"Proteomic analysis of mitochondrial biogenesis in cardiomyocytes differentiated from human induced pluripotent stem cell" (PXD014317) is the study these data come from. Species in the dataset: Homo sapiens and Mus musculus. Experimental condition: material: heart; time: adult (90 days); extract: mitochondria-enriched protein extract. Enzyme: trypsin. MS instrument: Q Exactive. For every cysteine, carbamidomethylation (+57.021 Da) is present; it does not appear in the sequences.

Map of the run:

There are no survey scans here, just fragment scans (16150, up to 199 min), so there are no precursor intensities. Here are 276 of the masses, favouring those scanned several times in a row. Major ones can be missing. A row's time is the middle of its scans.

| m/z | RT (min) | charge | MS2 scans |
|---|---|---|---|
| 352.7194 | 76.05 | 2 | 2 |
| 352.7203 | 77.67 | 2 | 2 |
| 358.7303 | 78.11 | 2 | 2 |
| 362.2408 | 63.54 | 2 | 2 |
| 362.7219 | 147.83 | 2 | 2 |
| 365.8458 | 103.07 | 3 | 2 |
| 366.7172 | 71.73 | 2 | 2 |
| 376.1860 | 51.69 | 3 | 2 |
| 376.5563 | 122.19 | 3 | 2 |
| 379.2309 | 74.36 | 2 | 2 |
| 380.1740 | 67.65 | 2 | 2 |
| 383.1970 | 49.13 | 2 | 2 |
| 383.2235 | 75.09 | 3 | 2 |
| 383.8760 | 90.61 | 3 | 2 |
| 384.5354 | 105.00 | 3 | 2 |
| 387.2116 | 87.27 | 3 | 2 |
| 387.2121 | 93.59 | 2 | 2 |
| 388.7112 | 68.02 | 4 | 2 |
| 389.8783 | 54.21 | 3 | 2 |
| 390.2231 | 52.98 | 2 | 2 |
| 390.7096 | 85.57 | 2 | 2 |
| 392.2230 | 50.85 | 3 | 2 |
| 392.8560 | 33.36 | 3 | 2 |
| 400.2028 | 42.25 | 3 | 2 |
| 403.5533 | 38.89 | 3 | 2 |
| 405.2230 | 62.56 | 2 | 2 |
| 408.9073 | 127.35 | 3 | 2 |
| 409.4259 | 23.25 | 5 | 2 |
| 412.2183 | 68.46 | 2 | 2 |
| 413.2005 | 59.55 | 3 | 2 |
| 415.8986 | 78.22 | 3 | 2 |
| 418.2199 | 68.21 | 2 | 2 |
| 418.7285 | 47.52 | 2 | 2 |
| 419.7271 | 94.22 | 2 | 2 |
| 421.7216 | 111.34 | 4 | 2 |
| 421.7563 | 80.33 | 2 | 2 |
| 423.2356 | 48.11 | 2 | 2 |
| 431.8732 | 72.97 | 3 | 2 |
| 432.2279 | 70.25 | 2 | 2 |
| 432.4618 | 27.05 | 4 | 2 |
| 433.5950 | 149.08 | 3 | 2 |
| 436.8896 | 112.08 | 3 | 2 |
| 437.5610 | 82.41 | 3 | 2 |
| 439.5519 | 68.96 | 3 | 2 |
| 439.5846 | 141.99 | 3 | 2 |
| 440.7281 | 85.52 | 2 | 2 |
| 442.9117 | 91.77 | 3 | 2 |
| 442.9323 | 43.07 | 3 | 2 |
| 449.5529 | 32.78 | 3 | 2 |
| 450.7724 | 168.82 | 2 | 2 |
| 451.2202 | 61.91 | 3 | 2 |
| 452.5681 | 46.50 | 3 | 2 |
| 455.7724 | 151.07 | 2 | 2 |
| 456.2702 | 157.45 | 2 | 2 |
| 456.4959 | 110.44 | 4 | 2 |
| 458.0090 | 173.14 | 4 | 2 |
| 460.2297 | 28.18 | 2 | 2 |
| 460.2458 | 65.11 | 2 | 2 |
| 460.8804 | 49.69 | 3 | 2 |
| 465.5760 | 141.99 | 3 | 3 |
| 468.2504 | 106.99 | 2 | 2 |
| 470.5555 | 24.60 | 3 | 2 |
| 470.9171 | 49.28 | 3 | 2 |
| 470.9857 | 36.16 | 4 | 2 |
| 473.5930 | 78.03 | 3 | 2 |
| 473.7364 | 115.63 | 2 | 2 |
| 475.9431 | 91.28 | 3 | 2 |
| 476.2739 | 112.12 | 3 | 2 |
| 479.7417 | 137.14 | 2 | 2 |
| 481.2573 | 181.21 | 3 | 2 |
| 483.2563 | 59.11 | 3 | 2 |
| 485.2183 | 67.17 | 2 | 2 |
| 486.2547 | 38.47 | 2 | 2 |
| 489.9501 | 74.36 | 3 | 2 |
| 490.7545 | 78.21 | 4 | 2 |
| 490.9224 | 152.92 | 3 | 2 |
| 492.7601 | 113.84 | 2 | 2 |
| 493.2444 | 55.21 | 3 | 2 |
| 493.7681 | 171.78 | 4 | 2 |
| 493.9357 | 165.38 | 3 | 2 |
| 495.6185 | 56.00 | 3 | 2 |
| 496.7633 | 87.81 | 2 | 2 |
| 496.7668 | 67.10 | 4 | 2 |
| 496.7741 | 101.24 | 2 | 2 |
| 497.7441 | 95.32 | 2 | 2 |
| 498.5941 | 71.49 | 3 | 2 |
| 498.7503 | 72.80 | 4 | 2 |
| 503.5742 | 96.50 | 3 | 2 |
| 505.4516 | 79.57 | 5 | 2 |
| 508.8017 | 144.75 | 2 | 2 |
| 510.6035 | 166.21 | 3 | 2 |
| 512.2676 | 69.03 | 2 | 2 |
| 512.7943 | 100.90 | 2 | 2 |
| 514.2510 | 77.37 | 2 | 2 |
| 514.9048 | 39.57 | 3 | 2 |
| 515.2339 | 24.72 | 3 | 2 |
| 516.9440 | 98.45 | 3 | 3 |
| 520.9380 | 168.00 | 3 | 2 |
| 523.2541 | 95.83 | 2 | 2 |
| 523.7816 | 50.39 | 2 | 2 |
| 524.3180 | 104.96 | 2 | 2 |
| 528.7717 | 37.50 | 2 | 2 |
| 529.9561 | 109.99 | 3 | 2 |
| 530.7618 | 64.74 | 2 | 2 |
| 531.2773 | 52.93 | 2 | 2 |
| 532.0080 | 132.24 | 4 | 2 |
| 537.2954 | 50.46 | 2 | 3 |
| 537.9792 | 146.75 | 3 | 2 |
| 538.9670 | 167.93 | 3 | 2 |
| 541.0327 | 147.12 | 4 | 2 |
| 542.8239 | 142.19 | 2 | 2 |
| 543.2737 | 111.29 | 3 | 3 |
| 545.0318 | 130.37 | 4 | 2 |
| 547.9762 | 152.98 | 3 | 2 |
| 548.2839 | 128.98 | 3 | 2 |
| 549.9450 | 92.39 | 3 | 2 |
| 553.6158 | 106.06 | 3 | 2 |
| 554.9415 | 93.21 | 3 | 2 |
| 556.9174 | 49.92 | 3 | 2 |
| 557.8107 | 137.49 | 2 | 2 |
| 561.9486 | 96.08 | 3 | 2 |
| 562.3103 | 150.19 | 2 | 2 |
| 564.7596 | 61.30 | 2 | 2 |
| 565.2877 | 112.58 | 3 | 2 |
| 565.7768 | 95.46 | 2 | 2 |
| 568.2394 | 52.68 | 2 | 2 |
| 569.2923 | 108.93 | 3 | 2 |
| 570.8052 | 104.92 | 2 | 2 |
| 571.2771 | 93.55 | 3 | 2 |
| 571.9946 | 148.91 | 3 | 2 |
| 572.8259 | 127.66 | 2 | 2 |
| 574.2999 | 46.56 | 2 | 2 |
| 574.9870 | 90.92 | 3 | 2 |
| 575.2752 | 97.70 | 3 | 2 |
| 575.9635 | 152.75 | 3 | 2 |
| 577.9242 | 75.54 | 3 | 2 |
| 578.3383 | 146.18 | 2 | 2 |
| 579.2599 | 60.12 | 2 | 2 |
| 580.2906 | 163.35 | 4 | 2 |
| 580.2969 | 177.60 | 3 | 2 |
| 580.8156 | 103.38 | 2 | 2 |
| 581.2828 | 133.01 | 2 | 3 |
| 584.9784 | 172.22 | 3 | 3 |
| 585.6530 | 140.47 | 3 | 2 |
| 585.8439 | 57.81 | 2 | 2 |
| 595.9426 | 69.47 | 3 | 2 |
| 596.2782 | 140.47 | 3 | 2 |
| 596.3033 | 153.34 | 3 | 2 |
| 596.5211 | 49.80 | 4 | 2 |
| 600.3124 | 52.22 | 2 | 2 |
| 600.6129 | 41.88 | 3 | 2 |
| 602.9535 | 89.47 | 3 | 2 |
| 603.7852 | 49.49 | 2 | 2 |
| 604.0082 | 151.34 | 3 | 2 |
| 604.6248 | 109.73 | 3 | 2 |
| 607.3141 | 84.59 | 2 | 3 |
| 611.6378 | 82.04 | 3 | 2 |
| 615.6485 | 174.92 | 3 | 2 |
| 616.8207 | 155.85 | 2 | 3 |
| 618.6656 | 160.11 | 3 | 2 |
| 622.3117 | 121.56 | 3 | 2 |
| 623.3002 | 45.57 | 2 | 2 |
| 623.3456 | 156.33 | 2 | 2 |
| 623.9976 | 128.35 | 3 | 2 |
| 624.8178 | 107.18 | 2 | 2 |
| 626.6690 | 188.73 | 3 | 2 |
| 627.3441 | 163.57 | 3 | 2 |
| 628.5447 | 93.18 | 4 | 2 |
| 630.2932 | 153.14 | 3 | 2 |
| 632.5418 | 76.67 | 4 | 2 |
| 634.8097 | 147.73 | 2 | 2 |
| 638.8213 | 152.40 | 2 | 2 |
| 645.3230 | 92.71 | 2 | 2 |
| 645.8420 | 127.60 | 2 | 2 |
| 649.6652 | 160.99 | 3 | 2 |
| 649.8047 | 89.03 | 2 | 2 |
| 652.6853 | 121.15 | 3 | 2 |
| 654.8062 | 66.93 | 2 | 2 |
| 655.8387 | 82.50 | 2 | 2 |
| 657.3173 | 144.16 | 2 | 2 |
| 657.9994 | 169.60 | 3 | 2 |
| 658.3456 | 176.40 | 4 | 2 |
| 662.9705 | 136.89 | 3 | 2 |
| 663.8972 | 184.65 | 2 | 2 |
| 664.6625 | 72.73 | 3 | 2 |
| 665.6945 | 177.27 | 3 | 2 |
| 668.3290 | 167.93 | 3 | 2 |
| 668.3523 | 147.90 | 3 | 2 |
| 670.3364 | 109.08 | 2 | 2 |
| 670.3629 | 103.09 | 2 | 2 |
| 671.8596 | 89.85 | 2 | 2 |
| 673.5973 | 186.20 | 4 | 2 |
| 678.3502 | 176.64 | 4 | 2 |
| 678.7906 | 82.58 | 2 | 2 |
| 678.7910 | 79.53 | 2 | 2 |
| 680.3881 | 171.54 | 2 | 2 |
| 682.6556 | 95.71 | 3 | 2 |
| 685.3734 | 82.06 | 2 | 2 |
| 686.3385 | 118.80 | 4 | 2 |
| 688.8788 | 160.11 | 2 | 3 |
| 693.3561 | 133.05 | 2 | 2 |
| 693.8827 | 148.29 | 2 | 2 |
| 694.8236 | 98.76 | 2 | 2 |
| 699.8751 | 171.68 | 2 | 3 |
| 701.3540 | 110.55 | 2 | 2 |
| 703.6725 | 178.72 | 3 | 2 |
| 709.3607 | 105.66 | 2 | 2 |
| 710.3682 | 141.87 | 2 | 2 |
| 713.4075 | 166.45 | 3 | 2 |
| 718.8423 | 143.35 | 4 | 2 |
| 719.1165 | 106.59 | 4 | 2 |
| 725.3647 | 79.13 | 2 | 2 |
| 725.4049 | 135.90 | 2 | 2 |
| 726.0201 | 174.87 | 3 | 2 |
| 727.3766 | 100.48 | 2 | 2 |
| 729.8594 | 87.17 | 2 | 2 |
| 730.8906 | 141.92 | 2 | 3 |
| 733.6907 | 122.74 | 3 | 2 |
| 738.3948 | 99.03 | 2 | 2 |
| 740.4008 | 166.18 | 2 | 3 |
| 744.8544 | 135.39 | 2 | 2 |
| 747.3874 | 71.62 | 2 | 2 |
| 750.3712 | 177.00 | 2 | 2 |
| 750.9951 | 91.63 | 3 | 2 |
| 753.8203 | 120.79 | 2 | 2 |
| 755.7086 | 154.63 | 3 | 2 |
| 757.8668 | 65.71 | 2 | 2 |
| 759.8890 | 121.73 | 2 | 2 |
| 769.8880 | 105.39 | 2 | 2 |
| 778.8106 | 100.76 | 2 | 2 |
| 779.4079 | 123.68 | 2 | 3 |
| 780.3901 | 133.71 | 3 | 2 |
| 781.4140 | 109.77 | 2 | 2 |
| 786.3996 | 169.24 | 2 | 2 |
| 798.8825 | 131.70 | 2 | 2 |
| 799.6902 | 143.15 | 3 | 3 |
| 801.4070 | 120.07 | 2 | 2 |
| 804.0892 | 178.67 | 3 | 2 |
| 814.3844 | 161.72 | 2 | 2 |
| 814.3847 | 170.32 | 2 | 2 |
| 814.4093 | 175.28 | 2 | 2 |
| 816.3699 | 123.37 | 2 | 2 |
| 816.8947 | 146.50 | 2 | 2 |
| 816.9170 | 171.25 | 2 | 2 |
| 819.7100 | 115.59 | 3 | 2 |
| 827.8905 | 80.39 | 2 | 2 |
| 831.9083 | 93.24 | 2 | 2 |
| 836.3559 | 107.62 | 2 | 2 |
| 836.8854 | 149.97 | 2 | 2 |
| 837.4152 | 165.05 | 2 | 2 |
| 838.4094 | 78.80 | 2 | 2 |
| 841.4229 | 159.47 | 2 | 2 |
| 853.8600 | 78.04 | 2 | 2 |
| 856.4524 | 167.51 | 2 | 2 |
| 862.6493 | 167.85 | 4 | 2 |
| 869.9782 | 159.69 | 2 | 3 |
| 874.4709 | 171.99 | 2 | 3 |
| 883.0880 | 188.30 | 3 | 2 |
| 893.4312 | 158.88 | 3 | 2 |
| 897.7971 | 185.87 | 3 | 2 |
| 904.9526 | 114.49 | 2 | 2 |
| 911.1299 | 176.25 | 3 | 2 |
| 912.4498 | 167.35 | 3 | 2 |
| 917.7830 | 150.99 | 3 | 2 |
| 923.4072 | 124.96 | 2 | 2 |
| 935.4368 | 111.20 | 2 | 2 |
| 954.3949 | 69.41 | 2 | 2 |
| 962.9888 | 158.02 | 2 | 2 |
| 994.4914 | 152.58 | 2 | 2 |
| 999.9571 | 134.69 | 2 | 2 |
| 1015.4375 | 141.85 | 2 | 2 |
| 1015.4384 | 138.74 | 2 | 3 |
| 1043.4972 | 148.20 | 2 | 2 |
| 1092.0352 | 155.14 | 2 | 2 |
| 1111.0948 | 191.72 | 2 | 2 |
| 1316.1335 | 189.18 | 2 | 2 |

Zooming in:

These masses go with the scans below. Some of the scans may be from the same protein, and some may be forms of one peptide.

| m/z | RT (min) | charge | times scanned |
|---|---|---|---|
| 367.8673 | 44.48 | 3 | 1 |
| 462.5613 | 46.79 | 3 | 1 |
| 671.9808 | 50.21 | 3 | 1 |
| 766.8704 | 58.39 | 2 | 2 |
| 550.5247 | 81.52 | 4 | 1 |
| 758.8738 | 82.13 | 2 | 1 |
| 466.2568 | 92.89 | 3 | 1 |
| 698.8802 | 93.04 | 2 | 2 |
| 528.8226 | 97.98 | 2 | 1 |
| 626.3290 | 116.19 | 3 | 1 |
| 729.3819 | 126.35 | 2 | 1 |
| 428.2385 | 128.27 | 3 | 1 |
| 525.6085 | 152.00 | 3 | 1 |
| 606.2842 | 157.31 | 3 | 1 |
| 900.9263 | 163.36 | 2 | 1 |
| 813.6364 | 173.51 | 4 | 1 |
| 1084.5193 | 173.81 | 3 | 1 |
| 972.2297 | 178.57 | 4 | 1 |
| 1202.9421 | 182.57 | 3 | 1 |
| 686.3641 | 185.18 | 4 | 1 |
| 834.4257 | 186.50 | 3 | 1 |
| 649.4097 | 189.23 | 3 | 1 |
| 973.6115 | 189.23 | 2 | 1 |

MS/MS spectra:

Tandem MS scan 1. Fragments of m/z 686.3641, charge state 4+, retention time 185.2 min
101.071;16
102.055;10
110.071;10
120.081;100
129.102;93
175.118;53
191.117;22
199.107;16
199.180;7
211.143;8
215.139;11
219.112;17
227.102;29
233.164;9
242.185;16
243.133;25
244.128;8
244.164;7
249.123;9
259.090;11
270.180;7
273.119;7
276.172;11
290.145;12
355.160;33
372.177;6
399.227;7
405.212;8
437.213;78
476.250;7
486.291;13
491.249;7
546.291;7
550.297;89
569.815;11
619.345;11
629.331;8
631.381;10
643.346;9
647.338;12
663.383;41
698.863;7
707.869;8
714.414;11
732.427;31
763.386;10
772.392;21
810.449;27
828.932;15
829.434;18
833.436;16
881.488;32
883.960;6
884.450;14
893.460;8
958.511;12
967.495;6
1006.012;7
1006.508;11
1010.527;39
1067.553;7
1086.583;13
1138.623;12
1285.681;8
Best candidate: IKIEFTPEQIEEFKEAFLLFDR
ID confidence: 0.98
Alternative assignments: none close
From: Myosin light chain 3 (Myl3, P09542)
Peaks accounted for:
* 175.118 = y(1)
* 290.145 = y(2)
* 437.213 = y(3)
* 219.112 = y(3)^2
* 550.297 = y(4)
* 663.383 = y(5)
* 810.449 = y(6)
* 881.488 = y(7)
* 1010.527 = y(8)
* 1138.623 = y(9)
* 569.815 = y(9)^2
* 1285.681 = y(10)
* 643.346 = y(10)^2
* 707.869 = y(11)^2
* 772.392 = y(12)^2
* 828.932 = y(13)^2
* 1006.012 = y(16)^2
* 242.185 = b(2)
* 631.381 = b(5)
* 732.427 = b(6)
* 1086.583 = b(9)
* 273.119 = y(2)-NH3
* 698.863 = y(11)-H2O^2
* 763.386 = y(12)-H2O^2
* 883.960 = y(14)-H2O^2
* 884.450 = y(14)-NH3^2
* 714.414 = b(6)-H2O
* 199.107 = internal-TP
* 215.139 = internal-IE-CO
* 227.102 = internal-PE
* 243.133 = internal-IE
* 249.123 = internal-FT
* 259.090 = internal-EE
* 276.172 = internal-FK
* 355.160 = internal-PEQ
* 372.177 = internal-IEE
* 405.212 = internal-EFK
* 476.250 = internal-FKEA
* 491.249 = internal-IEFT
* 101.071 = imm. Q
* 102.055 = imm. E
* 120.081 = imm. F
* 829.434 = y(13)^2+i
* 1006.508 = y(16)^2+i

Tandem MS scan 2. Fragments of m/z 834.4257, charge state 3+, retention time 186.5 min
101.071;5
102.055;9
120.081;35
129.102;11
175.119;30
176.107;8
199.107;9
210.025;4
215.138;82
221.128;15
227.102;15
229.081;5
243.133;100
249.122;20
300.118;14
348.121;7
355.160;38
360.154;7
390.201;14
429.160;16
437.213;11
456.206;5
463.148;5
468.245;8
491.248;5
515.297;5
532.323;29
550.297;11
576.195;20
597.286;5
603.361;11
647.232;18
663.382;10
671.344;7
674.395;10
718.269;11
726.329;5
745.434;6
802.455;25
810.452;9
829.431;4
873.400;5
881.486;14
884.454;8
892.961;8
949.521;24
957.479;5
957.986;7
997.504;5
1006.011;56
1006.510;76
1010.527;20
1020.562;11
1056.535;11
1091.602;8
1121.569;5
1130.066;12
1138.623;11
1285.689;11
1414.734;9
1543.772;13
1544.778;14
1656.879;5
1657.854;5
Against scan 1, this peptide measures about 241.17 Da lighter. Shared peaks include that scan's y(4), y(5), y(6), y(7), y(8), y(9), y(10) and y(16)^2. Moved by the same mass: that scan's b(5) to 390.201 (b(3) here), b(6) to 491.248 (b(4) here).
Best candidate: IEFTPEQIEEFKEAFLLFDR
ID confidence: 0.99
Alternative assignments: none close
From: Myosin light chain 3 (Myl3, P09542)
Peaks accounted for:
* 175.119 = y(1)
* 437.213 = y(3)
* 550.297 = y(4)
* 663.382 = y(5)
* 810.452 = y(6)
* 881.486 = y(7)
* 1010.527 = y(8)
* 1138.623 = y(9)
* 1285.689 = y(10)
* 1414.734 = y(11)
* 1543.772 = y(12)
* 892.961 = y(14)^2
* 957.479 = y(15)^2
* 1006.011 = y(16)^2
* 1056.535 = y(17)^2
* 1130.066 = y(18)^2
* 243.133 = b(2)
* 390.201 = b(3)
* 491.248 = b(4)
* 884.454 = y(14)-NH3^2
* 997.504 = y(16)-NH3^2
* 215.138 = a(2)
* 199.107 = internal-TP
* 221.128 = internal-FT-CO
* 227.102 = internal-PE
* 249.122 = internal-FT
* 355.160 = internal-PEQ
* 456.206 = internal-TPEQ
* 468.245 = internal-PEQI
* 597.286 = internal-PEQIE
* 726.329 = internal-PEQIEE
* 101.071 = imm. Q
* 102.055 = imm. E
* 120.081 = imm. F
* 957.986 = y(15)^2+i
* 1006.510 = y(16)^2+i
* 1544.778 = y(12)+i

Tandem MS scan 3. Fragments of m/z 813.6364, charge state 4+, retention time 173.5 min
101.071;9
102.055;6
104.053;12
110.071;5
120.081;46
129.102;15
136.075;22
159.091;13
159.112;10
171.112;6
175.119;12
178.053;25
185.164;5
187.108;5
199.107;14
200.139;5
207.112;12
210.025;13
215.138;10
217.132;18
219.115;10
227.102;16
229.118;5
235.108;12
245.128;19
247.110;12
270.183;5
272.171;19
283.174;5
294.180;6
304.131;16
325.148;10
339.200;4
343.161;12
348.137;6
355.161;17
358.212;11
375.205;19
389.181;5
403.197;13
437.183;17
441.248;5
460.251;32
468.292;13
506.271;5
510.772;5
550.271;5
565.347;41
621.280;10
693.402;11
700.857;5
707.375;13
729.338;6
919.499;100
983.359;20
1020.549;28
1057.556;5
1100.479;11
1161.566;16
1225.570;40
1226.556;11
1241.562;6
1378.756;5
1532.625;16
Best candidate: FSMAIPSHEDSGSGEPTGSPFLTPEQPPVPR
ID confidence: 0.90
Alternative assignments: none close
From: PGC-1 and ERR-induced regulator in muscle protein 1 (Perm1, Q149B8)
Peaks accounted for:
* 175.119 = y(1)
* 272.171 = y(2)
* 468.292 = y(4)
* 565.347 = y(5)
* 283.174 = y(5)^2
* 693.402 = y(6)
* 919.499 = y(8)
* 460.251 = y(8)^2
* 1020.549 = y(9)
* 510.772 = y(9)^2
* 235.108 = b(2)
* 437.183 = b(4)
* 550.271 = b(5)
* 1532.625 = b(15)
* 348.137 = b(3)-H2O
* 207.112 = a(2)
* 171.112 = internal-PT-CO
* 199.107 = internal-PT
* 215.138 = internal-LT
* 217.132 = internal-PF-CO
* 227.102 = internal-EP
* 245.128 = internal-PF
* 294.180 = internal-PPV
* 343.161 = internal-PTGS
* 355.161 = internal-PEQ
* 358.212 = internal-PFL
* 389.181 = internal-GSPF
* 403.197 = internal-SMAI
* 101.071 = imm. Q
* 102.055 = imm. E
* 104.053 = imm. M
* 110.071 = imm. H
* 120.081 = imm. F

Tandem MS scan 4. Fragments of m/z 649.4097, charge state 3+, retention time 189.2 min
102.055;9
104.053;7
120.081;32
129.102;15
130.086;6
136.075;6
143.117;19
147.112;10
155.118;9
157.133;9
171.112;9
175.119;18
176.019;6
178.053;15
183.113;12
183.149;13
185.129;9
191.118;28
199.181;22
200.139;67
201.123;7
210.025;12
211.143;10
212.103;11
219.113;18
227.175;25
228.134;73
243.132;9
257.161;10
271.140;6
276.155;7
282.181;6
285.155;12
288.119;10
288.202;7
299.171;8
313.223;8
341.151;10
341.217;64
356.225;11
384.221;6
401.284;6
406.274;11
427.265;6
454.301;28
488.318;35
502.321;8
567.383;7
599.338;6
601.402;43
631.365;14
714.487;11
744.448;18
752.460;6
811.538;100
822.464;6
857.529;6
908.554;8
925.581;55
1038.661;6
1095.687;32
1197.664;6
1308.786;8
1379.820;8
Best candidate: NLILIAGGVGINPLLSILR
ID confidence: 0.99
Alternative assignments: none close
From: Oxidoreductase NAD-binding domain-containing protein 1 (Oxnad1, Q8VE38)
Peaks accounted for:
* 175.119 = y(1)
* 288.202 = y(2)
* 401.284 = y(3)
* 488.318 = y(4)
* 601.402 = y(5)
* 714.487 = y(6)
* 811.538 = y(7)
* 406.274 = y(7)^2
* 925.581 = y(8)
* 1038.661 = y(9)
* 1095.687 = y(10)
* 1308.786 = y(13)
* 1379.820 = y(14)
* 228.134 = b(2)
* 341.217 = b(3)
* 454.301 = b(4)
* 567.383 = b(5)
* 752.460 = b(8)
* 908.554 = b(10)
* 200.139 = a(2)
* 313.223 = a(3)
* 143.117 = internal-GI-CO
* 157.133 = internal-IA-CO
* 171.112 = internal-GI
* 183.113 = internal-LS-H2O
* 183.149 = internal-PL-CO
* 185.129 = internal-IA
* 199.181 = internal-LI-CO
* 201.123 = internal-LS
* 211.143 = internal-PL
* 212.103 = internal-NP
* 227.175 = internal-LI
* 271.140 = internal-GGVG
* 285.155 = internal-GIN
* 299.171 = internal-IAGG
* 384.221 = internal-VGIN
Probably co-isolated: AFMTADLPNELIELLEK, charge 3, m/z 649.68; its peaks: y(1) 147.112, b(2) 219.113, y(2) 276.155, y(4) 502.321, y(5) 631.365, y(6) 744.448, y(7) 857.529, y(10) 1197.664

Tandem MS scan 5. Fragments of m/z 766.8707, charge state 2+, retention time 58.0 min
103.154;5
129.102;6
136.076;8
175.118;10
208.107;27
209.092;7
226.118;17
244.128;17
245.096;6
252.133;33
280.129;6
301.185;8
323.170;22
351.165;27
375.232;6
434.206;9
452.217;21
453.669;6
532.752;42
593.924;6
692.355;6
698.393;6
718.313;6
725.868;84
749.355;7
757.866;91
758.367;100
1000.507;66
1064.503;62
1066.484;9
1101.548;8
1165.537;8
Best candidate: QPAATPM[Oxidation]QTSELSR
ID confidence: 0.90
Alternative assignments: none close
From: PGC-1 and ERR-induced regulator in muscle protein 1 (Perm1, Q149B8)
Peaks accounted for:
* 175.118 = y(1)
* 375.232 = y(3)
* 692.355 = y(6)
* 1064.503 = y(9)
* 532.752 = y(9)^2
* 1165.537 = y(10)
* 226.118 = b(2)
* 1000.507 = y(9)-CH4SO
* 1101.548 = y(10)-CH4SO
* 208.107 = b(2)-H2O
* 209.092 = b(2)-NH3
* 280.129 = b(3)-NH3
* 351.165 = b(4)-NH3
* 452.217 = b(5)-NH3
* 757.866 = prec-H2O^2
* 758.367 = prec-NH3^2
* 244.128 = internal-AAT
* 245.096 = internal-PM[Oxidation]

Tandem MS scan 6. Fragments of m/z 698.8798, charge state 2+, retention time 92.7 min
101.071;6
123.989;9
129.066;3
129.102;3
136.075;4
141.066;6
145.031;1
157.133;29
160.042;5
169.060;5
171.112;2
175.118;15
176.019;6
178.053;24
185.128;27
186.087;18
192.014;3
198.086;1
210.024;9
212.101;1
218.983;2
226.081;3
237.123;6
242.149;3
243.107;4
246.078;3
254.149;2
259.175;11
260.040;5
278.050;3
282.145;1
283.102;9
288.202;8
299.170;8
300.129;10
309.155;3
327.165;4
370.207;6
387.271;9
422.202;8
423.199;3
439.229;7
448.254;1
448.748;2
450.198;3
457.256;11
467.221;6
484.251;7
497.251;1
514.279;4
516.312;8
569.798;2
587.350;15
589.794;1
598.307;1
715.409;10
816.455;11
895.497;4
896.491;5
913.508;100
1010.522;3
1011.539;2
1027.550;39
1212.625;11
Best candidate: ALGQNPTQAEVLR
ID confidence: 0.99
Alternative assignments: none close
From: Myosin light chain 3 (Myl3, P09542)
Peaks accounted for:
* 175.118 = y(1)
* 288.202 = y(2)
* 387.271 = y(3)
* 516.312 = y(4)
* 587.350 = y(5)
* 715.409 = y(6)
* 816.455 = y(7)
* 913.508 = y(8)
* 457.256 = y(8)^2
* 1027.550 = y(9)
* 514.279 = y(9)^2
* 1212.625 = y(11)
* 185.128 = b(2)
* 242.149 = b(3)
* 370.207 = b(4)
* 484.251 = b(5)
* 895.497 = y(8)-H2O
* 448.254 = y(8)-H2O^2
* 448.748 = y(8)-NH3^2
* 1010.522 = y(9)-NH3
* 569.798 = y(10)-NH3^2
* 598.307 = y(11)-NH3^2
* 467.221 = b(5)-NH3
* 157.133 = a(2)
* 171.112 = internal-LG
* 186.087 = internal-GQ
* 212.101 = internal-NP
* 243.107 = internal-QN
* 299.170 = internal-LGQ
* 300.129 = internal-GQN
* 309.155 = internal-PTQ-H2O
* 327.165 = internal-PTQ
* 101.071 = imm. Q

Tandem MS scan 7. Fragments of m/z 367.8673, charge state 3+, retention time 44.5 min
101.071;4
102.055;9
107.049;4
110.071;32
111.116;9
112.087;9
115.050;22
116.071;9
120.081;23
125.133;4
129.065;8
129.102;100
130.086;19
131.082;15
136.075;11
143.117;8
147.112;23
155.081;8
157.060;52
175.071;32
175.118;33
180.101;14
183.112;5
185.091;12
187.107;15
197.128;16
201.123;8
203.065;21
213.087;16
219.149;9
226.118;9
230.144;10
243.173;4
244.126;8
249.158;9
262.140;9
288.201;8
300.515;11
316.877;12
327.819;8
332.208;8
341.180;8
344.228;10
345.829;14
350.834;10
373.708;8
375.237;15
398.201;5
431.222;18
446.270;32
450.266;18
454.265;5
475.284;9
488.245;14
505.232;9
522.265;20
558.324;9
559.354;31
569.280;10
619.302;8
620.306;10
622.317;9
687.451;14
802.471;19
Best candidate: SDPDKLATVR
ID confidence: 0.99
Alternative assignments: none close
From: Tryptophan--tRNA ligase, mitochondrial (Wars2, Q9CYK1)
Peaks accounted for:
* 175.118 = y(1)
* 375.237 = y(3)
* 446.270 = y(4)
* 559.354 = y(5)
* 687.451 = y(6)
* 344.228 = y(6)^2
* 802.471 = y(7)
* 450.266 = y(8)^2
* 300.515 = y(8)^3
* 203.065 = b(2)
* 175.071 = a(2)
* 341.180 = internal-PDK
* 454.265 = internal-PDKL
* 112.087 = imm. R-NH3

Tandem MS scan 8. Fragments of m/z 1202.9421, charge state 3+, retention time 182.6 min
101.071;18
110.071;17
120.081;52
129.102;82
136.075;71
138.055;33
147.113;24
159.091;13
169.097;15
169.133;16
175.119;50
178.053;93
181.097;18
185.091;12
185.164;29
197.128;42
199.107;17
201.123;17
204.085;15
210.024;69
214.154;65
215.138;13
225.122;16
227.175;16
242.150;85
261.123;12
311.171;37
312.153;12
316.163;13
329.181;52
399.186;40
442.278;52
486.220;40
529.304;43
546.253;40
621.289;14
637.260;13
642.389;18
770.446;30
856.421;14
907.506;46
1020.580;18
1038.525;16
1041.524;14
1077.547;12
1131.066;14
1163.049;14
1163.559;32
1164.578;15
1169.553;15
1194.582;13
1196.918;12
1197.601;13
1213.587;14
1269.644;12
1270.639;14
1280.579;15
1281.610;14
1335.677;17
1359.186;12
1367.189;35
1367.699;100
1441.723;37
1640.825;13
Best candidate: QLSPTEAFPVLVGDM[Oxidation]DNSGSLNAQVIHQLSPGLR
ID confidence: 0.90
Alternative assignments: none close
From: Mitochondrial import receptor subunit TOM40 homolog (Tomm40, Q9QYA2)
Peaks accounted for:
* 175.119 = y(1)
* 442.278 = y(4)
* 529.304 = y(5)
* 642.389 = y(6)
* 770.446 = y(7)
* 907.506 = y(8)
* 1020.580 = y(9)
* 1163.049 = y(22)^2
* 1367.189 = y(26)^2
* 242.150 = b(2)
* 329.181 = b(3)
* 1131.066 = y(22)-CH4SO^2
* 225.122 = b(2)-NH3
* 311.171 = b(3)-H2O
* 312.153 = b(3)-NH3
* 856.421 = b(8)-H2O
* 101.071 = a(1)
* 214.154 = a(2)
* 1196.918 = prec-H2O^3
* 316.163 = internal-AFP
* 399.186 = internal-PTEA
* 546.253 = internal-PTEAF
* 110.071 = imm. H
* 120.081 = imm. F
* 1163.559 = y(22)^2+i
* 1367.699 = y(26)^2+i

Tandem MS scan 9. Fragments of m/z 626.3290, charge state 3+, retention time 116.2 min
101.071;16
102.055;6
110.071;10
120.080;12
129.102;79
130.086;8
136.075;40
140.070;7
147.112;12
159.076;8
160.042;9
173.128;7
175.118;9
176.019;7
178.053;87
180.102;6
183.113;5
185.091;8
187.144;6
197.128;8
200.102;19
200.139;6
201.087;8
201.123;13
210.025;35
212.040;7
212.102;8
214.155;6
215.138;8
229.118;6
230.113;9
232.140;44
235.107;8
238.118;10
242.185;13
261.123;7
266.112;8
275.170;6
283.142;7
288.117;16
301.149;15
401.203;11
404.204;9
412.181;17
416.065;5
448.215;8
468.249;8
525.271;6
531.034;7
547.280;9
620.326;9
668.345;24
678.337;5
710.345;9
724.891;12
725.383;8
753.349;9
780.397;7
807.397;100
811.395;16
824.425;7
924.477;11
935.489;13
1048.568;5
Best candidate: QTAQISAELKPYVTDGR
ID confidence: 0.99
Alternative assignments: none close
From: Oxidoreductase NAD-binding domain-containing protein 1 (Oxnad1, Q8VE38)
Peaks accounted for:
* 175.118 = y(1)
* 232.140 = y(2)
* 448.215 = y(4)
* 547.280 = y(5)
* 710.345 = y(6)
* 807.397 = y(7)
* 404.204 = y(7)^2
* 935.489 = y(8)
* 468.249 = y(8)^2
* 1048.568 = y(9)
* 668.345 = y(12)^2
* 724.891 = y(13)^2
* 824.425 = y(15)^2
* 230.113 = b(2)
* 301.149 = b(3)
* 780.397 = y(14)-NH3^2
* 212.102 = b(2)-H2O
* 283.142 = b(3)-H2O
* 412.181 = b(4)-NH3
* 525.271 = b(5)-NH3
* 811.395 = b(8)-H2O
* 924.477 = b(9)-H2O
* 101.071 = a(1)
* 620.326 = prec-H2O^3
* 159.076 = internal-SA
* 173.128 = internal-IS-CO
* 183.113 = internal-IS-H2O
* 200.102 = internal-AQ
* 201.087 = internal-AE
* 201.123 = internal-IS
* 242.185 = internal-LK
* 261.123 = internal-PY
* 288.117 = internal-SAE
* 401.203 = internal-ISAE
* 102.055 = imm. E
* 136.075 = imm. Y

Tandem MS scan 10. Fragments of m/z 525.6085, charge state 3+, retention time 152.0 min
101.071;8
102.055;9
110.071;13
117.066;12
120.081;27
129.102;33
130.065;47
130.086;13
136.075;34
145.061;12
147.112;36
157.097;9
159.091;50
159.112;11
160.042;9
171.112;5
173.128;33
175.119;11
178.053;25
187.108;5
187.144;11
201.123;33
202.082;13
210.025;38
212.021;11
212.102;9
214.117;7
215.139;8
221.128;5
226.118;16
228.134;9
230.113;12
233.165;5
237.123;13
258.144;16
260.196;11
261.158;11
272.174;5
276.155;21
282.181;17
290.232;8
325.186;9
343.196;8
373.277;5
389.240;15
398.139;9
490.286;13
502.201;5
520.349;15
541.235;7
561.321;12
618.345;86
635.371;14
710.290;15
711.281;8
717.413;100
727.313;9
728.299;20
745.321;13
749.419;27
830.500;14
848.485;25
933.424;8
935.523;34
Best candidate: GSVNSNWIVGATLEK
ID confidence: 0.99
Alternative assignments: none close
From: Mitochondrial import receptor subunit TOM40 homolog (Tomm40, Q9QYA2)
Peaks accounted for:
* 147.112 = y(1)
* 276.155 = y(2)
* 389.240 = y(3)
* 490.286 = y(4)
* 561.321 = y(5)
* 618.345 = y(6)
* 717.413 = y(7)
* 830.500 = y(8)
* 145.061 = b(2)
* 745.321 = b(7)
* 129.102 = y(1)-H2O
* 130.086 = y(1)-NH3
* 258.144 = y(2)-H2O
* 226.118 = b(3)-H2O
* 541.235 = b(6)-H2O
* 727.313 = b(7)-H2O
* 728.299 = b(7)-NH3
* 117.066 = a(2)
* 157.097 = internal-VG
* 159.112 = internal-SV-CO
* 187.108 = internal-SV
* 187.144 = internal-TL-CO
* 202.082 = internal-NS
* 212.102 = internal-GAT-H2O
* 214.117 = internal-VN
* 215.139 = internal-TL
* 228.134 = internal-VGA
* 230.113 = internal-GAT
* 343.196 = internal-GATL
* 502.201 = internal-NSNW
* 102.055 = imm. E
* 159.091 = imm. W

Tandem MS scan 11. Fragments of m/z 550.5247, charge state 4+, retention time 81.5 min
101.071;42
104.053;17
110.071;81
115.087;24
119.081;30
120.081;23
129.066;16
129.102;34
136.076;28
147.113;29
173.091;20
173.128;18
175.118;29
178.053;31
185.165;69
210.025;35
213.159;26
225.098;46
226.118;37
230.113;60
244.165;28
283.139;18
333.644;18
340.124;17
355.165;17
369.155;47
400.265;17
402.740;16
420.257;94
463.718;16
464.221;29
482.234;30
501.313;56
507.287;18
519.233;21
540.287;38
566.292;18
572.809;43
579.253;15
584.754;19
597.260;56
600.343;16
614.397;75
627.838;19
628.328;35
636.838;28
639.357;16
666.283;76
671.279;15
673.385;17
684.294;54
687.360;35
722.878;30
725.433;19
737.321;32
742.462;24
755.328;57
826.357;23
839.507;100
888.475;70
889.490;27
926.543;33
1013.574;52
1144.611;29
Best candidate: HSGSLDSAATQMSSPQLTRPK
ID confidence: 0.99
Alternative assignments: none close
From: PGC-1 and ERR-induced regulator in muscle protein 1 (Perm1, Q149B8)
Peaks accounted for:
* 147.113 = y(1)
* 244.165 = y(2)
* 400.265 = y(3)
* 501.313 = y(4)
* 614.397 = y(5)
* 742.462 = y(6)
* 839.507 = y(7)
* 420.257 = y(7)^2
* 926.543 = y(8)
* 1013.574 = y(9)
* 507.287 = y(9)^2
* 1144.611 = y(10)
* 572.809 = y(10)^2
* 636.838 = y(11)^2
* 687.360 = y(12)^2
* 722.878 = y(13)^2
* 225.098 = b(2)
* 482.234 = b(5)
* 597.260 = b(6)
* 684.294 = b(7)
* 755.328 = b(8)
* 129.102 = y(1)-H2O
* 725.433 = y(6)-NH3
* 627.838 = y(11)-H2O^2
* 628.328 = y(11)-NH3^2
* 464.221 = b(5)-H2O
* 579.253 = b(6)-H2O
* 666.283 = b(7)-H2O
* 333.644 = b(7)-H2O^2
* 737.321 = b(8)-H2O
* 519.233 = b(11)-H2O^2
* 584.754 = b(12)-H2O^2
* 173.091 = internal-AT
* 226.118 = internal-PQ
* 230.113 = internal-TQ
* 101.071 = imm. Q
* 104.053 = imm. M
* 110.071 = imm. H

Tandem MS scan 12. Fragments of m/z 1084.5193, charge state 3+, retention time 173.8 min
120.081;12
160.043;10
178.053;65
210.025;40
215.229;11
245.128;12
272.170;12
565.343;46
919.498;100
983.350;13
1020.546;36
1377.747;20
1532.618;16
Same neutral mass as scan 3, at another charge and at about the same time. Recurring here: that scan's b(15), y(2), y(5), y(8) and y(9).
Best candidate: FSMAIPSHEDSGSGEPTGSPFLTPEQPPVPR
ID confidence: 0.60
Alternative assignments: none close
From: PGC-1 and ERR-induced regulator in muscle protein 1 (Perm1, Q149B8), if the peptide is right
Peaks accounted for:
* 272.170 = y(2)
* 565.343 = y(5)
* 919.498 = y(8)
* 1020.546 = y(9)
* 1377.747 = y(12)
* 1532.618 = b(15)
* 245.128 = internal-PF
* 120.081 = imm. F

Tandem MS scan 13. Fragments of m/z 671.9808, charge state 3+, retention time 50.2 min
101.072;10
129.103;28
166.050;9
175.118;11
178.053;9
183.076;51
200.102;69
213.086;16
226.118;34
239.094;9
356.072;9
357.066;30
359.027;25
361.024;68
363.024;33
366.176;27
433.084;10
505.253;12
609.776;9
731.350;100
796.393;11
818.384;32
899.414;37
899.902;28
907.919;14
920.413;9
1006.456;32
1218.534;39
Best candidate: AQQDKPQPDSTSPEQMAR
ID confidence: 0.90
Alternative assignments: none close
From: PGC-1 and ERR-induced regulator in muscle protein 1 (Perm1, Q149B8)
Peaks accounted for:
* 175.118 = y(1)
* 505.253 = y(4)
* 731.350 = y(6)
* 366.176 = y(6)^2
* 818.384 = y(7)
* 1006.456 = y(9)
* 1218.534 = y(11)
* 609.776 = y(11)^2
* 907.919 = y(16)^2
* 200.102 = b(2)
* 796.393 = b(7)
* 920.413 = b(17)^2
* 899.414 = y(16)-NH3^2
* 183.076 = b(2)-NH3
* 213.086 = internal-PD
* 226.118 = internal-PQ
* 101.072 = imm. Q

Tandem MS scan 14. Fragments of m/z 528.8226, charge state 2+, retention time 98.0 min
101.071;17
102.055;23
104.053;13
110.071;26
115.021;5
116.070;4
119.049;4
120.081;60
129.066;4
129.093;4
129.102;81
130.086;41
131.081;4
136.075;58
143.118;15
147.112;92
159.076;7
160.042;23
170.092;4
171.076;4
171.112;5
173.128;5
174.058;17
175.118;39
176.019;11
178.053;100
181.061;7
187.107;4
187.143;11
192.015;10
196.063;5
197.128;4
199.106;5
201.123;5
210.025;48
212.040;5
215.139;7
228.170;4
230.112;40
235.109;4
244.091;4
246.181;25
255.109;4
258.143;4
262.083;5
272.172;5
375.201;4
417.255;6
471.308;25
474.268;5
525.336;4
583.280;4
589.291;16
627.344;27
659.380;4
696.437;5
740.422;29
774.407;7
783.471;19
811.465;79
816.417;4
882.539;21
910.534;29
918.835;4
Best candidate: DRIIELAVK
ID confidence: 0.98
Alternative assignments: none close
From: Oxidoreductase NAD-binding domain-containing protein 1 (Oxnad1, Q8VE38)
Peaks accounted for:
* 147.112 = y(1)
* 246.181 = y(2)
* 471.308 = y(8)^2
* 627.344 = b(5)
* 740.422 = b(6)
* 811.465 = b(7)
* 910.534 = b(8)
* 129.102 = y(1)-H2O
* 130.086 = y(1)-NH3
* 228.170 = y(2)-H2O
* 255.109 = b(2)-NH3
* 783.471 = a(7)
* 882.539 = a(8)
* 102.055 = imm. E

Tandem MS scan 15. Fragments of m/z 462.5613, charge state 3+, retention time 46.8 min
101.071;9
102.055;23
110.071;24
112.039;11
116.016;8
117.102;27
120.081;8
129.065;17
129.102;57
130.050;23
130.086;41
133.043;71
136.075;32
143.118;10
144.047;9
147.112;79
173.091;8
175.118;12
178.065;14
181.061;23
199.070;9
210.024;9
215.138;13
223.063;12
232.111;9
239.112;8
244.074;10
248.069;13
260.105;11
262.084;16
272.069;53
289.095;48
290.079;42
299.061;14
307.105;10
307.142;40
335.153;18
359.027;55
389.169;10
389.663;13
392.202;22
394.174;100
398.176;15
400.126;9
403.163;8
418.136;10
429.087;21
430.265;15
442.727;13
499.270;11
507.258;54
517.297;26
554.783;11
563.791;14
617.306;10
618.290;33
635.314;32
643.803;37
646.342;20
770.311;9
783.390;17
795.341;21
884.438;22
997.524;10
Best candidate: VCEITHESPSVK
ID confidence: 0.99
Alternative assignments: none close
From: Oxidoreductase NAD-binding domain-containing protein 1 (Oxnad1, Q8VE38)
Peaks accounted for:
* 147.112 = y(1)
* 430.265 = y(4)
* 517.297 = y(5)
* 646.342 = y(6)
* 783.390 = y(7)
* 392.202 = y(7)^2
* 884.438 = y(8)
* 442.727 = y(8)^2
* 997.524 = y(9)
* 499.270 = y(9)^2
* 563.791 = y(10)^2
* 643.803 = y(11)^2
* 260.105 = b(2)
* 129.102 = y(1)-H2O
* 130.086 = y(1)-NH3
* 554.783 = y(10)-H2O^2
* 232.111 = a(2)
* 403.163 = internal-CEI
* 102.055 = imm. E
* 110.071 = imm. H
* 133.043 = imm. C(cam)

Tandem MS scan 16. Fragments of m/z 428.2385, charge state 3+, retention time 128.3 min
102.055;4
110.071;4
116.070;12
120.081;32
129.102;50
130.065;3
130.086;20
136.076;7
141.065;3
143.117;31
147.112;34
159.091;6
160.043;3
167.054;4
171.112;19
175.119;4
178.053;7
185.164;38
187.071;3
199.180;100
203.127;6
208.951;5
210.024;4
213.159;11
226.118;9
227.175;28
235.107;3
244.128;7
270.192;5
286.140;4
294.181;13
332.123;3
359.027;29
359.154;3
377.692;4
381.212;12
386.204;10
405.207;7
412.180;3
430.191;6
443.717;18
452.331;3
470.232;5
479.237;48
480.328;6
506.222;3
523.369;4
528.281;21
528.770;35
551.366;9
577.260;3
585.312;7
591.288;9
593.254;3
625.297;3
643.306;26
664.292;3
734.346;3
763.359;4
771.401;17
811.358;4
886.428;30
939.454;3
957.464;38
Best candidate: LLVADKDFSFK
ID confidence: 0.99
Alternative assignments: none close
From: Oxidoreductase NAD-binding domain-containing protein 1 (Oxnad1, Q8VE38)
Peaks accounted for:
* 147.112 = y(1)
* 294.181 = y(2)
* 381.212 = y(3)
* 528.281 = y(4)
* 643.306 = y(5)
* 771.401 = y(6)
* 386.204 = y(6)^2
* 886.428 = y(7)
* 443.717 = y(7)^2
* 957.464 = y(8)
* 479.237 = y(8)^2
* 528.770 = y(9)^2
* 585.312 = y(10)^2
* 227.175 = b(2)
* 129.102 = y(1)-H2O
* 130.086 = y(1)-NH3
* 625.297 = y(5)-H2O
* 377.692 = y(6)-NH3^2
* 939.454 = y(8)-H2O
* 470.232 = y(8)-H2O^2
* 199.180 = a(2)
* 143.117 = internal-VA-CO
* 171.112 = internal-VA
* 185.164 = internal-LV-CO
* 187.071 = internal-AD
* 213.159 = internal-LV
* 235.107 = internal-FS
* 244.128 = internal-DK
* 286.140 = internal-VAD
* 359.154 = internal-DKD
* 430.191 = internal-ADKD
* 506.222 = internal-DKDF
* 120.081 = imm. F

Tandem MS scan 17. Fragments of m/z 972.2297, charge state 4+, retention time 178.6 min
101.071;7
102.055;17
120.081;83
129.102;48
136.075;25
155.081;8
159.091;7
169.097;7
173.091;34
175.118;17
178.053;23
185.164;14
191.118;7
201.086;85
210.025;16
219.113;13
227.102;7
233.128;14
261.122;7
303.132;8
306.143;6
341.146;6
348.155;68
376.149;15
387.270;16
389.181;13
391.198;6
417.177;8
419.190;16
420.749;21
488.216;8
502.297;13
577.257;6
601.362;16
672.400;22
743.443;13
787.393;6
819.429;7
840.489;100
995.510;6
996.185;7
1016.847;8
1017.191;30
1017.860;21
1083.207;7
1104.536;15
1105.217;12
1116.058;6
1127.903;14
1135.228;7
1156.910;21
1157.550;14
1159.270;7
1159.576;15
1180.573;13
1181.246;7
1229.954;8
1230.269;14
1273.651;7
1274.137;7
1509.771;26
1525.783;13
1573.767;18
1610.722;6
Best candidate: AEFASACTPGLHVDLSAAGSEIKPEVSSSM[Oxidation]PAAVDVLR
ID confidence: 0.90
Alternative assignments: none close
From: PGC-1 and ERR-induced regulator in muscle protein 1 (Perm1, Q149B8)
Peaks accounted for:
* 175.118 = y(1)
* 387.270 = y(3)
* 502.297 = y(4)
* 601.362 = y(5)
* 672.400 = y(6)
* 743.443 = y(7)
* 840.489 = y(8)
* 420.749 = y(8)^2
* 1573.767 = y(15)
* 787.393 = y(15)^2
* 1016.847 = y(30)^3
* 201.086 = b(2)
* 348.155 = b(3)
* 419.190 = b(4)
* 577.257 = b(6)
* 488.216 = b(5)-H2O
* 173.091 = a(2)
* 391.198 = a(4)
* 155.081 = internal-PG
* 169.097 = internal-PA
* 191.118 = internal-FA-CO
* 219.113 = internal-FA
* 227.102 = internal-PE
* 306.143 = internal-FAS
* 102.055 = imm. E
* 120.081 = imm. F

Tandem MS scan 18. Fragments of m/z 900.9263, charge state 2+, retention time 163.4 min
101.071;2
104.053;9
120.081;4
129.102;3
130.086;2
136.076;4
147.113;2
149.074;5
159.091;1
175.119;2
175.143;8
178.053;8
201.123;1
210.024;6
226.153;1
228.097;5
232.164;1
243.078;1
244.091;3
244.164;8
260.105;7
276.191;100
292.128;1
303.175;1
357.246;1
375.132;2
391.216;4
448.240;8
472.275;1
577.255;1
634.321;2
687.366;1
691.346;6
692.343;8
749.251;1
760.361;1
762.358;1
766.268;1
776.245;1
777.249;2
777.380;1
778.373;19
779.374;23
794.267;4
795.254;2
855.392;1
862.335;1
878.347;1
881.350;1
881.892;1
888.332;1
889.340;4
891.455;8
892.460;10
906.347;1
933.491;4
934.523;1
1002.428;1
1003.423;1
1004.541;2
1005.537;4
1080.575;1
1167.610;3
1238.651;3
Best candidate: MQDTSASFGYQLDLPK
ID confidence: 0.99
Alternative assignments: none close
From: Mitochondrial import receptor subunit TOM40 homolog (Tomm40, Q9QYA2)
Peaks accounted for:
* 147.113 = y(1)
* 244.164 = y(2)
* 357.246 = y(3)
* 472.275 = y(4)
* 933.491 = y(8)
* 1080.575 = y(9)
* 1167.610 = y(10)
* 1238.651 = y(11)
* 260.105 = b(2)
* 375.132 = b(3)
* 129.102 = y(1)-H2O
* 130.086 = y(1)-NH3
* 226.153 = y(2)-H2O
* 762.358 = y(14)-H2O^2
* 243.078 = b(2)-NH3
* 101.071 = imm. Q
* 104.053 = imm. M
* 120.081 = imm. F
* 136.076 = imm. Y

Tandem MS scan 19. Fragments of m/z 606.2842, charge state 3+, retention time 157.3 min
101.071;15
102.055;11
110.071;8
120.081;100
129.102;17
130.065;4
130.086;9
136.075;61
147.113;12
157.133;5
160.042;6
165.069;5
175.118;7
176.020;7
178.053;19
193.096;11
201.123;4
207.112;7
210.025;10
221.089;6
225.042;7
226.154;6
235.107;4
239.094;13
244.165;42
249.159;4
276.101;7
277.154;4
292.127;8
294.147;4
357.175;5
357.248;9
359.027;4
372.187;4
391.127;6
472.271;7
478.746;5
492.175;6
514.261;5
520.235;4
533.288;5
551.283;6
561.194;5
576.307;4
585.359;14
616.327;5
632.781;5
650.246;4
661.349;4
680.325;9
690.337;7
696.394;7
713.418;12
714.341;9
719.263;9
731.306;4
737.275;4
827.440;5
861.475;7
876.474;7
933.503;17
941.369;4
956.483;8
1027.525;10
Relative to scan 18, this peptide measures about 15.99 Da heavier. The peaks in common include that scan's y(1), y(2), y(3), y(4) and y(8). Shifted by that mass: scan 18's b(2) to 276.101, b(3) to 391.127.
Best candidate: M[Oxidation]QDTSASFGYQLDLPK
ID confidence: 0.99
Alternative assignments: none close
From: Mitochondrial import receptor subunit TOM40 homolog (Tomm40, Q9QYA2)
Peaks accounted for:
* 147.113 = y(1)
* 244.165 = y(2)
* 357.248 = y(3)
* 472.271 = y(4)
* 585.359 = y(5)
* 713.418 = y(6)
* 876.474 = y(7)
* 933.503 = y(8)
* 276.101 = b(2)
* 391.127 = b(3)
* 492.175 = b(4)
* 650.246 = b(6)
* 737.275 = b(7)
* 941.369 = b(9)
* 129.102 = y(1)-H2O
* 130.086 = y(1)-NH3
* 226.154 = y(2)-H2O
* 696.394 = y(6)-NH3
* 561.194 = b(5)-H2O
* 719.263 = b(7)-H2O
* 207.112 = internal-SF-CO
* 235.107 = internal-SF
* 292.127 = internal-YQ
* 357.175 = internal-QLD
* 101.071 = imm. Q
* 120.081 = imm. F
* 136.075 = imm. Y

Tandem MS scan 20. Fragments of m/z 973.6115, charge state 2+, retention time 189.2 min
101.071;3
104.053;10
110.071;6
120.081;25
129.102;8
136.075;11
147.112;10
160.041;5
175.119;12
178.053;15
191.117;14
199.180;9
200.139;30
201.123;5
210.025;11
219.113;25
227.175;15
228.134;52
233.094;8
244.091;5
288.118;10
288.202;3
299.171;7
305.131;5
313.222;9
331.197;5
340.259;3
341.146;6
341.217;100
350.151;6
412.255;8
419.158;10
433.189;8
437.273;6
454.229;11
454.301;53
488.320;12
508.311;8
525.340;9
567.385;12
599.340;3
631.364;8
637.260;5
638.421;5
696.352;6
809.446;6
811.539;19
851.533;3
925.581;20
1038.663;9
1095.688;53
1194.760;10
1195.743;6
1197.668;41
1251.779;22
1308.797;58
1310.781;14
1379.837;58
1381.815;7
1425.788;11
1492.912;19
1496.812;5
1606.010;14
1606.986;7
Same neutral mass as scan 4, in a different charge state and at about the same time. Recurring here: that scan's y(2), y(4), y(7), y(8), y(9), y(10), y(13) and y(14).
Best candidate: NLILIAGGVGINPLLSILR
ID confidence: 0.99
Alternative assignments: none close
From: Oxidoreductase NAD-binding domain-containing protein 1 (Oxnad1, Q8VE38)
Peaks accounted for:
* 175.119 = y(1)
* 288.202 = y(2)
* 488.320 = y(4)
* 811.539 = y(7)
* 925.581 = y(8)
* 1038.663 = y(9)
* 1095.688 = y(10)
* 1194.760 = y(11)
* 1251.779 = y(12)
* 1308.797 = y(13)
* 1379.837 = y(14)
* 1492.912 = y(15)
* 1606.010 = y(16)
* 228.134 = b(2)
* 341.217 = b(3)
* 454.301 = b(4)
* 567.385 = b(5)
* 638.421 = b(6)
* 851.533 = b(9)
* 437.273 = b(4)-NH3
* 200.139 = a(2)
* 313.222 = a(3)
* 199.180 = internal-LI-CO
* 201.123 = internal-LS
* 227.175 = internal-LI
* 299.171 = internal-IAGG
* 340.259 = internal-LIL
Probably co-isolated: AFMTADLPNELIELLEK, charge 2, m/z 974.01; its peaks: y(1) 147.112, b(2) 219.113, b(3) 350.151, y(5) 631.364, b(6) 637.260, y(10) 1197.668, y(12) 1425.788, y(13) 1496.812

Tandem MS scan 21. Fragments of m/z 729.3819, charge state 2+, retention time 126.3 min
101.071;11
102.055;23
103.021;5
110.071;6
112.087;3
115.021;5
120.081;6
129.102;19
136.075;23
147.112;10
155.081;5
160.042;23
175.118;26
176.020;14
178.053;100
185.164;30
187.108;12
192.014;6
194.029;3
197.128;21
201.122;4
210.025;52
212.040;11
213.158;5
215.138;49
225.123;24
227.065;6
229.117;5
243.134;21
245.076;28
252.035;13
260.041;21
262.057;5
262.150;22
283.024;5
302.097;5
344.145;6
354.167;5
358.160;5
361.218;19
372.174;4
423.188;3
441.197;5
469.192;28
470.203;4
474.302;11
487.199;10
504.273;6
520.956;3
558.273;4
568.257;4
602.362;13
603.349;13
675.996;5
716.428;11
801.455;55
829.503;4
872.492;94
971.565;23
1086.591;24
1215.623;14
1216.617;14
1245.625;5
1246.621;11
Best candidate: ELEDVAAQQLVSR
ID confidence: 0.99
Alternative assignments: none close
From: PGC-1 and ERR-induced regulator in muscle protein 1 (Perm1, Q149B8)
Peaks accounted for:
* 175.118 = y(1)
* 262.150 = y(2)
* 361.218 = y(3)
* 474.302 = y(4)
* 602.362 = y(5)
* 801.455 = y(7)
* 872.492 = y(8)
* 971.565 = y(9)
* 1086.591 = y(10)
* 1215.623 = y(11)
* 243.134 = b(2)
* 372.174 = b(3)
* 487.199 = b(4)
* 225.123 = b(2)-H2O
* 354.167 = b(3)-H2O
* 469.192 = b(4)-H2O
* 568.257 = b(5)-H2O
* 102.055 = a(1)
* 215.138 = a(2)
* 185.164 = internal-LV-CO
* 187.108 = internal-VS
* 213.158 = internal-LV
* 227.065 = internal-ED-H2O
* 245.076 = internal-ED
* 344.145 = internal-EDV
* 358.160 = internal-LED
* 101.071 = imm. Q
* 112.087 = imm. R-NH3
* 1216.617 = y(11)+i

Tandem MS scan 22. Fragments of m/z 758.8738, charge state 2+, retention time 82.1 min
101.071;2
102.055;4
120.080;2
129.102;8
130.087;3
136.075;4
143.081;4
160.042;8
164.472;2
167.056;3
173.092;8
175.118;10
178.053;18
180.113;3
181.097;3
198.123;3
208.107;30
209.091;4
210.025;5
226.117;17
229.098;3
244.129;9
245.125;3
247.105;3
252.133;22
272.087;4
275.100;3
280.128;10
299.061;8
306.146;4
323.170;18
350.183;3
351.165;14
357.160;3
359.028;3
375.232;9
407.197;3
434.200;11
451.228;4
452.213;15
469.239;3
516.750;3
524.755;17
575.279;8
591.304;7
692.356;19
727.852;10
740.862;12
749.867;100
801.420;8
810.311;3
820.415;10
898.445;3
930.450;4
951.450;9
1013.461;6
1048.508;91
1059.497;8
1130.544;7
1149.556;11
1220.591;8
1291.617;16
Against scan 5, the neutral mass is about 15.99 Da lighter. The peaks in common include scan 5's b(2), y(1), y(3) and y(6). Shifted by that mass, divided by the ion's charge: that scan's y(9) to 1048.508, y(9)^2 to 524.755, y(10) to 1149.556.
Best candidate: QPAATPMQTSELSR
ID confidence: 0.99
Alternative assignments: none close
From: PGC-1 and ERR-induced regulator in muscle protein 1 (Perm1, Q149B8)
Peaks accounted for:
* 175.118 = y(1)
* 375.232 = y(3)
* 591.304 = y(5)
* 692.356 = y(6)
* 820.415 = y(7)
* 951.450 = y(8)
* 1048.508 = y(9)
* 524.755 = y(9)^2
* 1149.556 = y(10)
* 575.279 = y(10)^2
* 1220.591 = y(11)
* 1291.617 = y(12)
* 226.117 = b(2)
* 469.239 = b(5)
* 1013.461 = b(10)
* 245.125 = y(2)-NH3
* 208.107 = b(2)-H2O
* 209.091 = b(2)-NH3
* 280.128 = b(3)-NH3
* 350.183 = b(4)-H2O
* 351.165 = b(4)-NH3
* 451.228 = b(5)-H2O
* 452.213 = b(5)-NH3
* 101.071 = a(1)
* 198.123 = a(2)
* 749.867 = prec-H2O^2
* 143.081 = internal-AA
* 173.092 = internal-AT
* 229.098 = internal-PM
* 244.129 = internal-AAT
* 357.160 = internal-PMQ
* 102.055 = imm. E

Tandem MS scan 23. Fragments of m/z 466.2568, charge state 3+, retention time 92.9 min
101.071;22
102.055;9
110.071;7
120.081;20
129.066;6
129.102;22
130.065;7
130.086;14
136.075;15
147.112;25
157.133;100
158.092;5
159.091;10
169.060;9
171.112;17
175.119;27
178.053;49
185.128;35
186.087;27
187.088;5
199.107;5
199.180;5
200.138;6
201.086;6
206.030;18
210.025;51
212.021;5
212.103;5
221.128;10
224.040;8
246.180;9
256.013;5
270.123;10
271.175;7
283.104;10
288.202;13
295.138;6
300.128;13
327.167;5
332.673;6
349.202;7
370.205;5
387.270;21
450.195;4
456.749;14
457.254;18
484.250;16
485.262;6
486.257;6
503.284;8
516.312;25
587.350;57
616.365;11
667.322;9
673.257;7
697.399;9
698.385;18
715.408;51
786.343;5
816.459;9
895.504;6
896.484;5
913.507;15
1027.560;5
The same neutral mass as scan 6, in a different charge state and at about the same time. Recurring here: that scan's y(2), y(3), y(4), y(5), y(6), y(7), y(8) and y(8)^2.
Best candidate: ALGQNPTQAEVLR
ID confidence: 0.99
Alternative assignments: none close
From: Myosin light chain 3 (Myl3, P09542)
Peaks accounted for:
* 175.119 = y(1)
* 288.202 = y(2)
* 387.270 = y(3)
* 516.312 = y(4)
* 587.350 = y(5)
* 715.408 = y(6)
* 816.459 = y(7)
* 913.507 = y(8)
* 457.254 = y(8)^2
* 185.128 = b(2)
* 370.205 = b(4)
* 484.250 = b(5)
* 158.092 = y(1)-NH3
* 271.175 = y(2)-NH3
* 697.399 = y(6)-H2O
* 698.385 = y(6)-NH3
* 349.202 = y(6)-H2O^2
* 895.504 = y(8)-H2O
* 896.484 = y(8)-NH3
* 157.133 = a(2)
* 171.112 = internal-LG
* 186.087 = internal-GQ
* 199.107 = internal-PT
* 201.086 = internal-AE
* 212.103 = internal-NP
* 300.128 = internal-GQN
* 327.167 = internal-PTQ
* 101.071 = imm. Q
* 102.055 = imm. E
* 187.088 = internal-GQ+i

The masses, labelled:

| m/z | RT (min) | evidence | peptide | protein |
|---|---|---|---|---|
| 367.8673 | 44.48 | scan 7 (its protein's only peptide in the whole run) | SDPDKLATVR | Wars2 (rests on one peptide) |
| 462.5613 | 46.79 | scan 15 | VCEITHESPSVK | Oxnad1 |
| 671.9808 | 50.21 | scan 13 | AQQDKPQPDSTSPEQMAR | Perm1 |
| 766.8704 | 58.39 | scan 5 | QPAATPM[Oxidation]QTSELSR | Perm1 |
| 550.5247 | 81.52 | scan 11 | HSGSLDSAATQMSSPQLTRPK | Perm1 |
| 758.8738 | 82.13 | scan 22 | QPAATPMQTSELSR | Perm1 |
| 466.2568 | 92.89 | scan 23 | ALGQNPTQAEVLR | Myl3 |
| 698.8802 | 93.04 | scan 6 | ALGQNPTQAEVLR | Myl3 |
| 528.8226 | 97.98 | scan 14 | DRIIELAVK | Oxnad1 |
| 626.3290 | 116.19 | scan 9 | QTAQISAELKPYVTDGR | Oxnad1 |
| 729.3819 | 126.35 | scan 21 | ELEDVAAQQLVSR | Perm1 |
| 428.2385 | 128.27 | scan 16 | LLVADKDFSFK | Oxnad1 |
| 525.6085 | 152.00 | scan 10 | GSVNSNWIVGATLEK | Tomm40 |
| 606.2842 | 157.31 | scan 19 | M[Oxidation]QDTSASFGYQLDLPK | Tomm40 |
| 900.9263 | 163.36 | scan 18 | MQDTSASFGYQLDLPK | Tomm40 |
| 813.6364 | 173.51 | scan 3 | FSMAIPSHEDSGSGEPTGSPFLTPEQPPVPR | Perm1 |
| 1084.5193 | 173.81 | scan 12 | FSMAIPSHEDSGSGEPTGSPFLTPEQPPVPR (uncertain) | Perm1, if the peptide is right |
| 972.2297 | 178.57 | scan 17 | AEFASACTPGLHVDLSAAGSEIKPEVSSSM[Oxidation]PAAVDVLR | Perm1 |
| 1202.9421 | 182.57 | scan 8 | QLSPTEAFPVLVGDM[Oxidation]DNSGSLNAQVIHQLSPGLR | Tomm40 |
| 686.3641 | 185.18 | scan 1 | IKIEFTPEQIEEFKEAFLLFDR | Myl3 |
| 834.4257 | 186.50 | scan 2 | IEFTPEQIEEFKEAFLLFDR | Myl3 |
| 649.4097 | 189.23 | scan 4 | NLILIAGGVGINPLLSILR | Oxnad1 |
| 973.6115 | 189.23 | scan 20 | NLILIAGGVGINPLLSILR | Oxnad1 |

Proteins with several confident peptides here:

- Scans 1, 2, 6 and 23: 3 peptides of Myosin light chain 3 (Myl3, P09542). These scans cover residues 51-72 and 91-103 of its 204 residues.
- Scans 3, 5, 11, 13, 17, 21 and 22: 6 peptides of PGC-1 and ERR-induced regulator in muscle protein 1 (Perm1, Q149B8). These scans cover residues 75-87, 195-215, 227-244, 398-435, 512-542 and 690-703 of its 807 residues. Scan 12 may belong here too.
- Scans 4, 9, 14, 15, 16 and 20: 5 peptides of Oxidoreductase NAD-binding domain-containing protein 1 (Oxnad1, Q8VE38). These scans cover residues 67-78, 82-92, 122-130, 170-188 and 247-263 of its 311 residues.
- Scans 8, 10, 18 and 19: 3 peptides of Mitochondrial import receptor subunit TOM40 homolog (Tomm40, Q9QYA2). These scans cover residues 140-173, 294-309 and 316-330 of its 361 residues.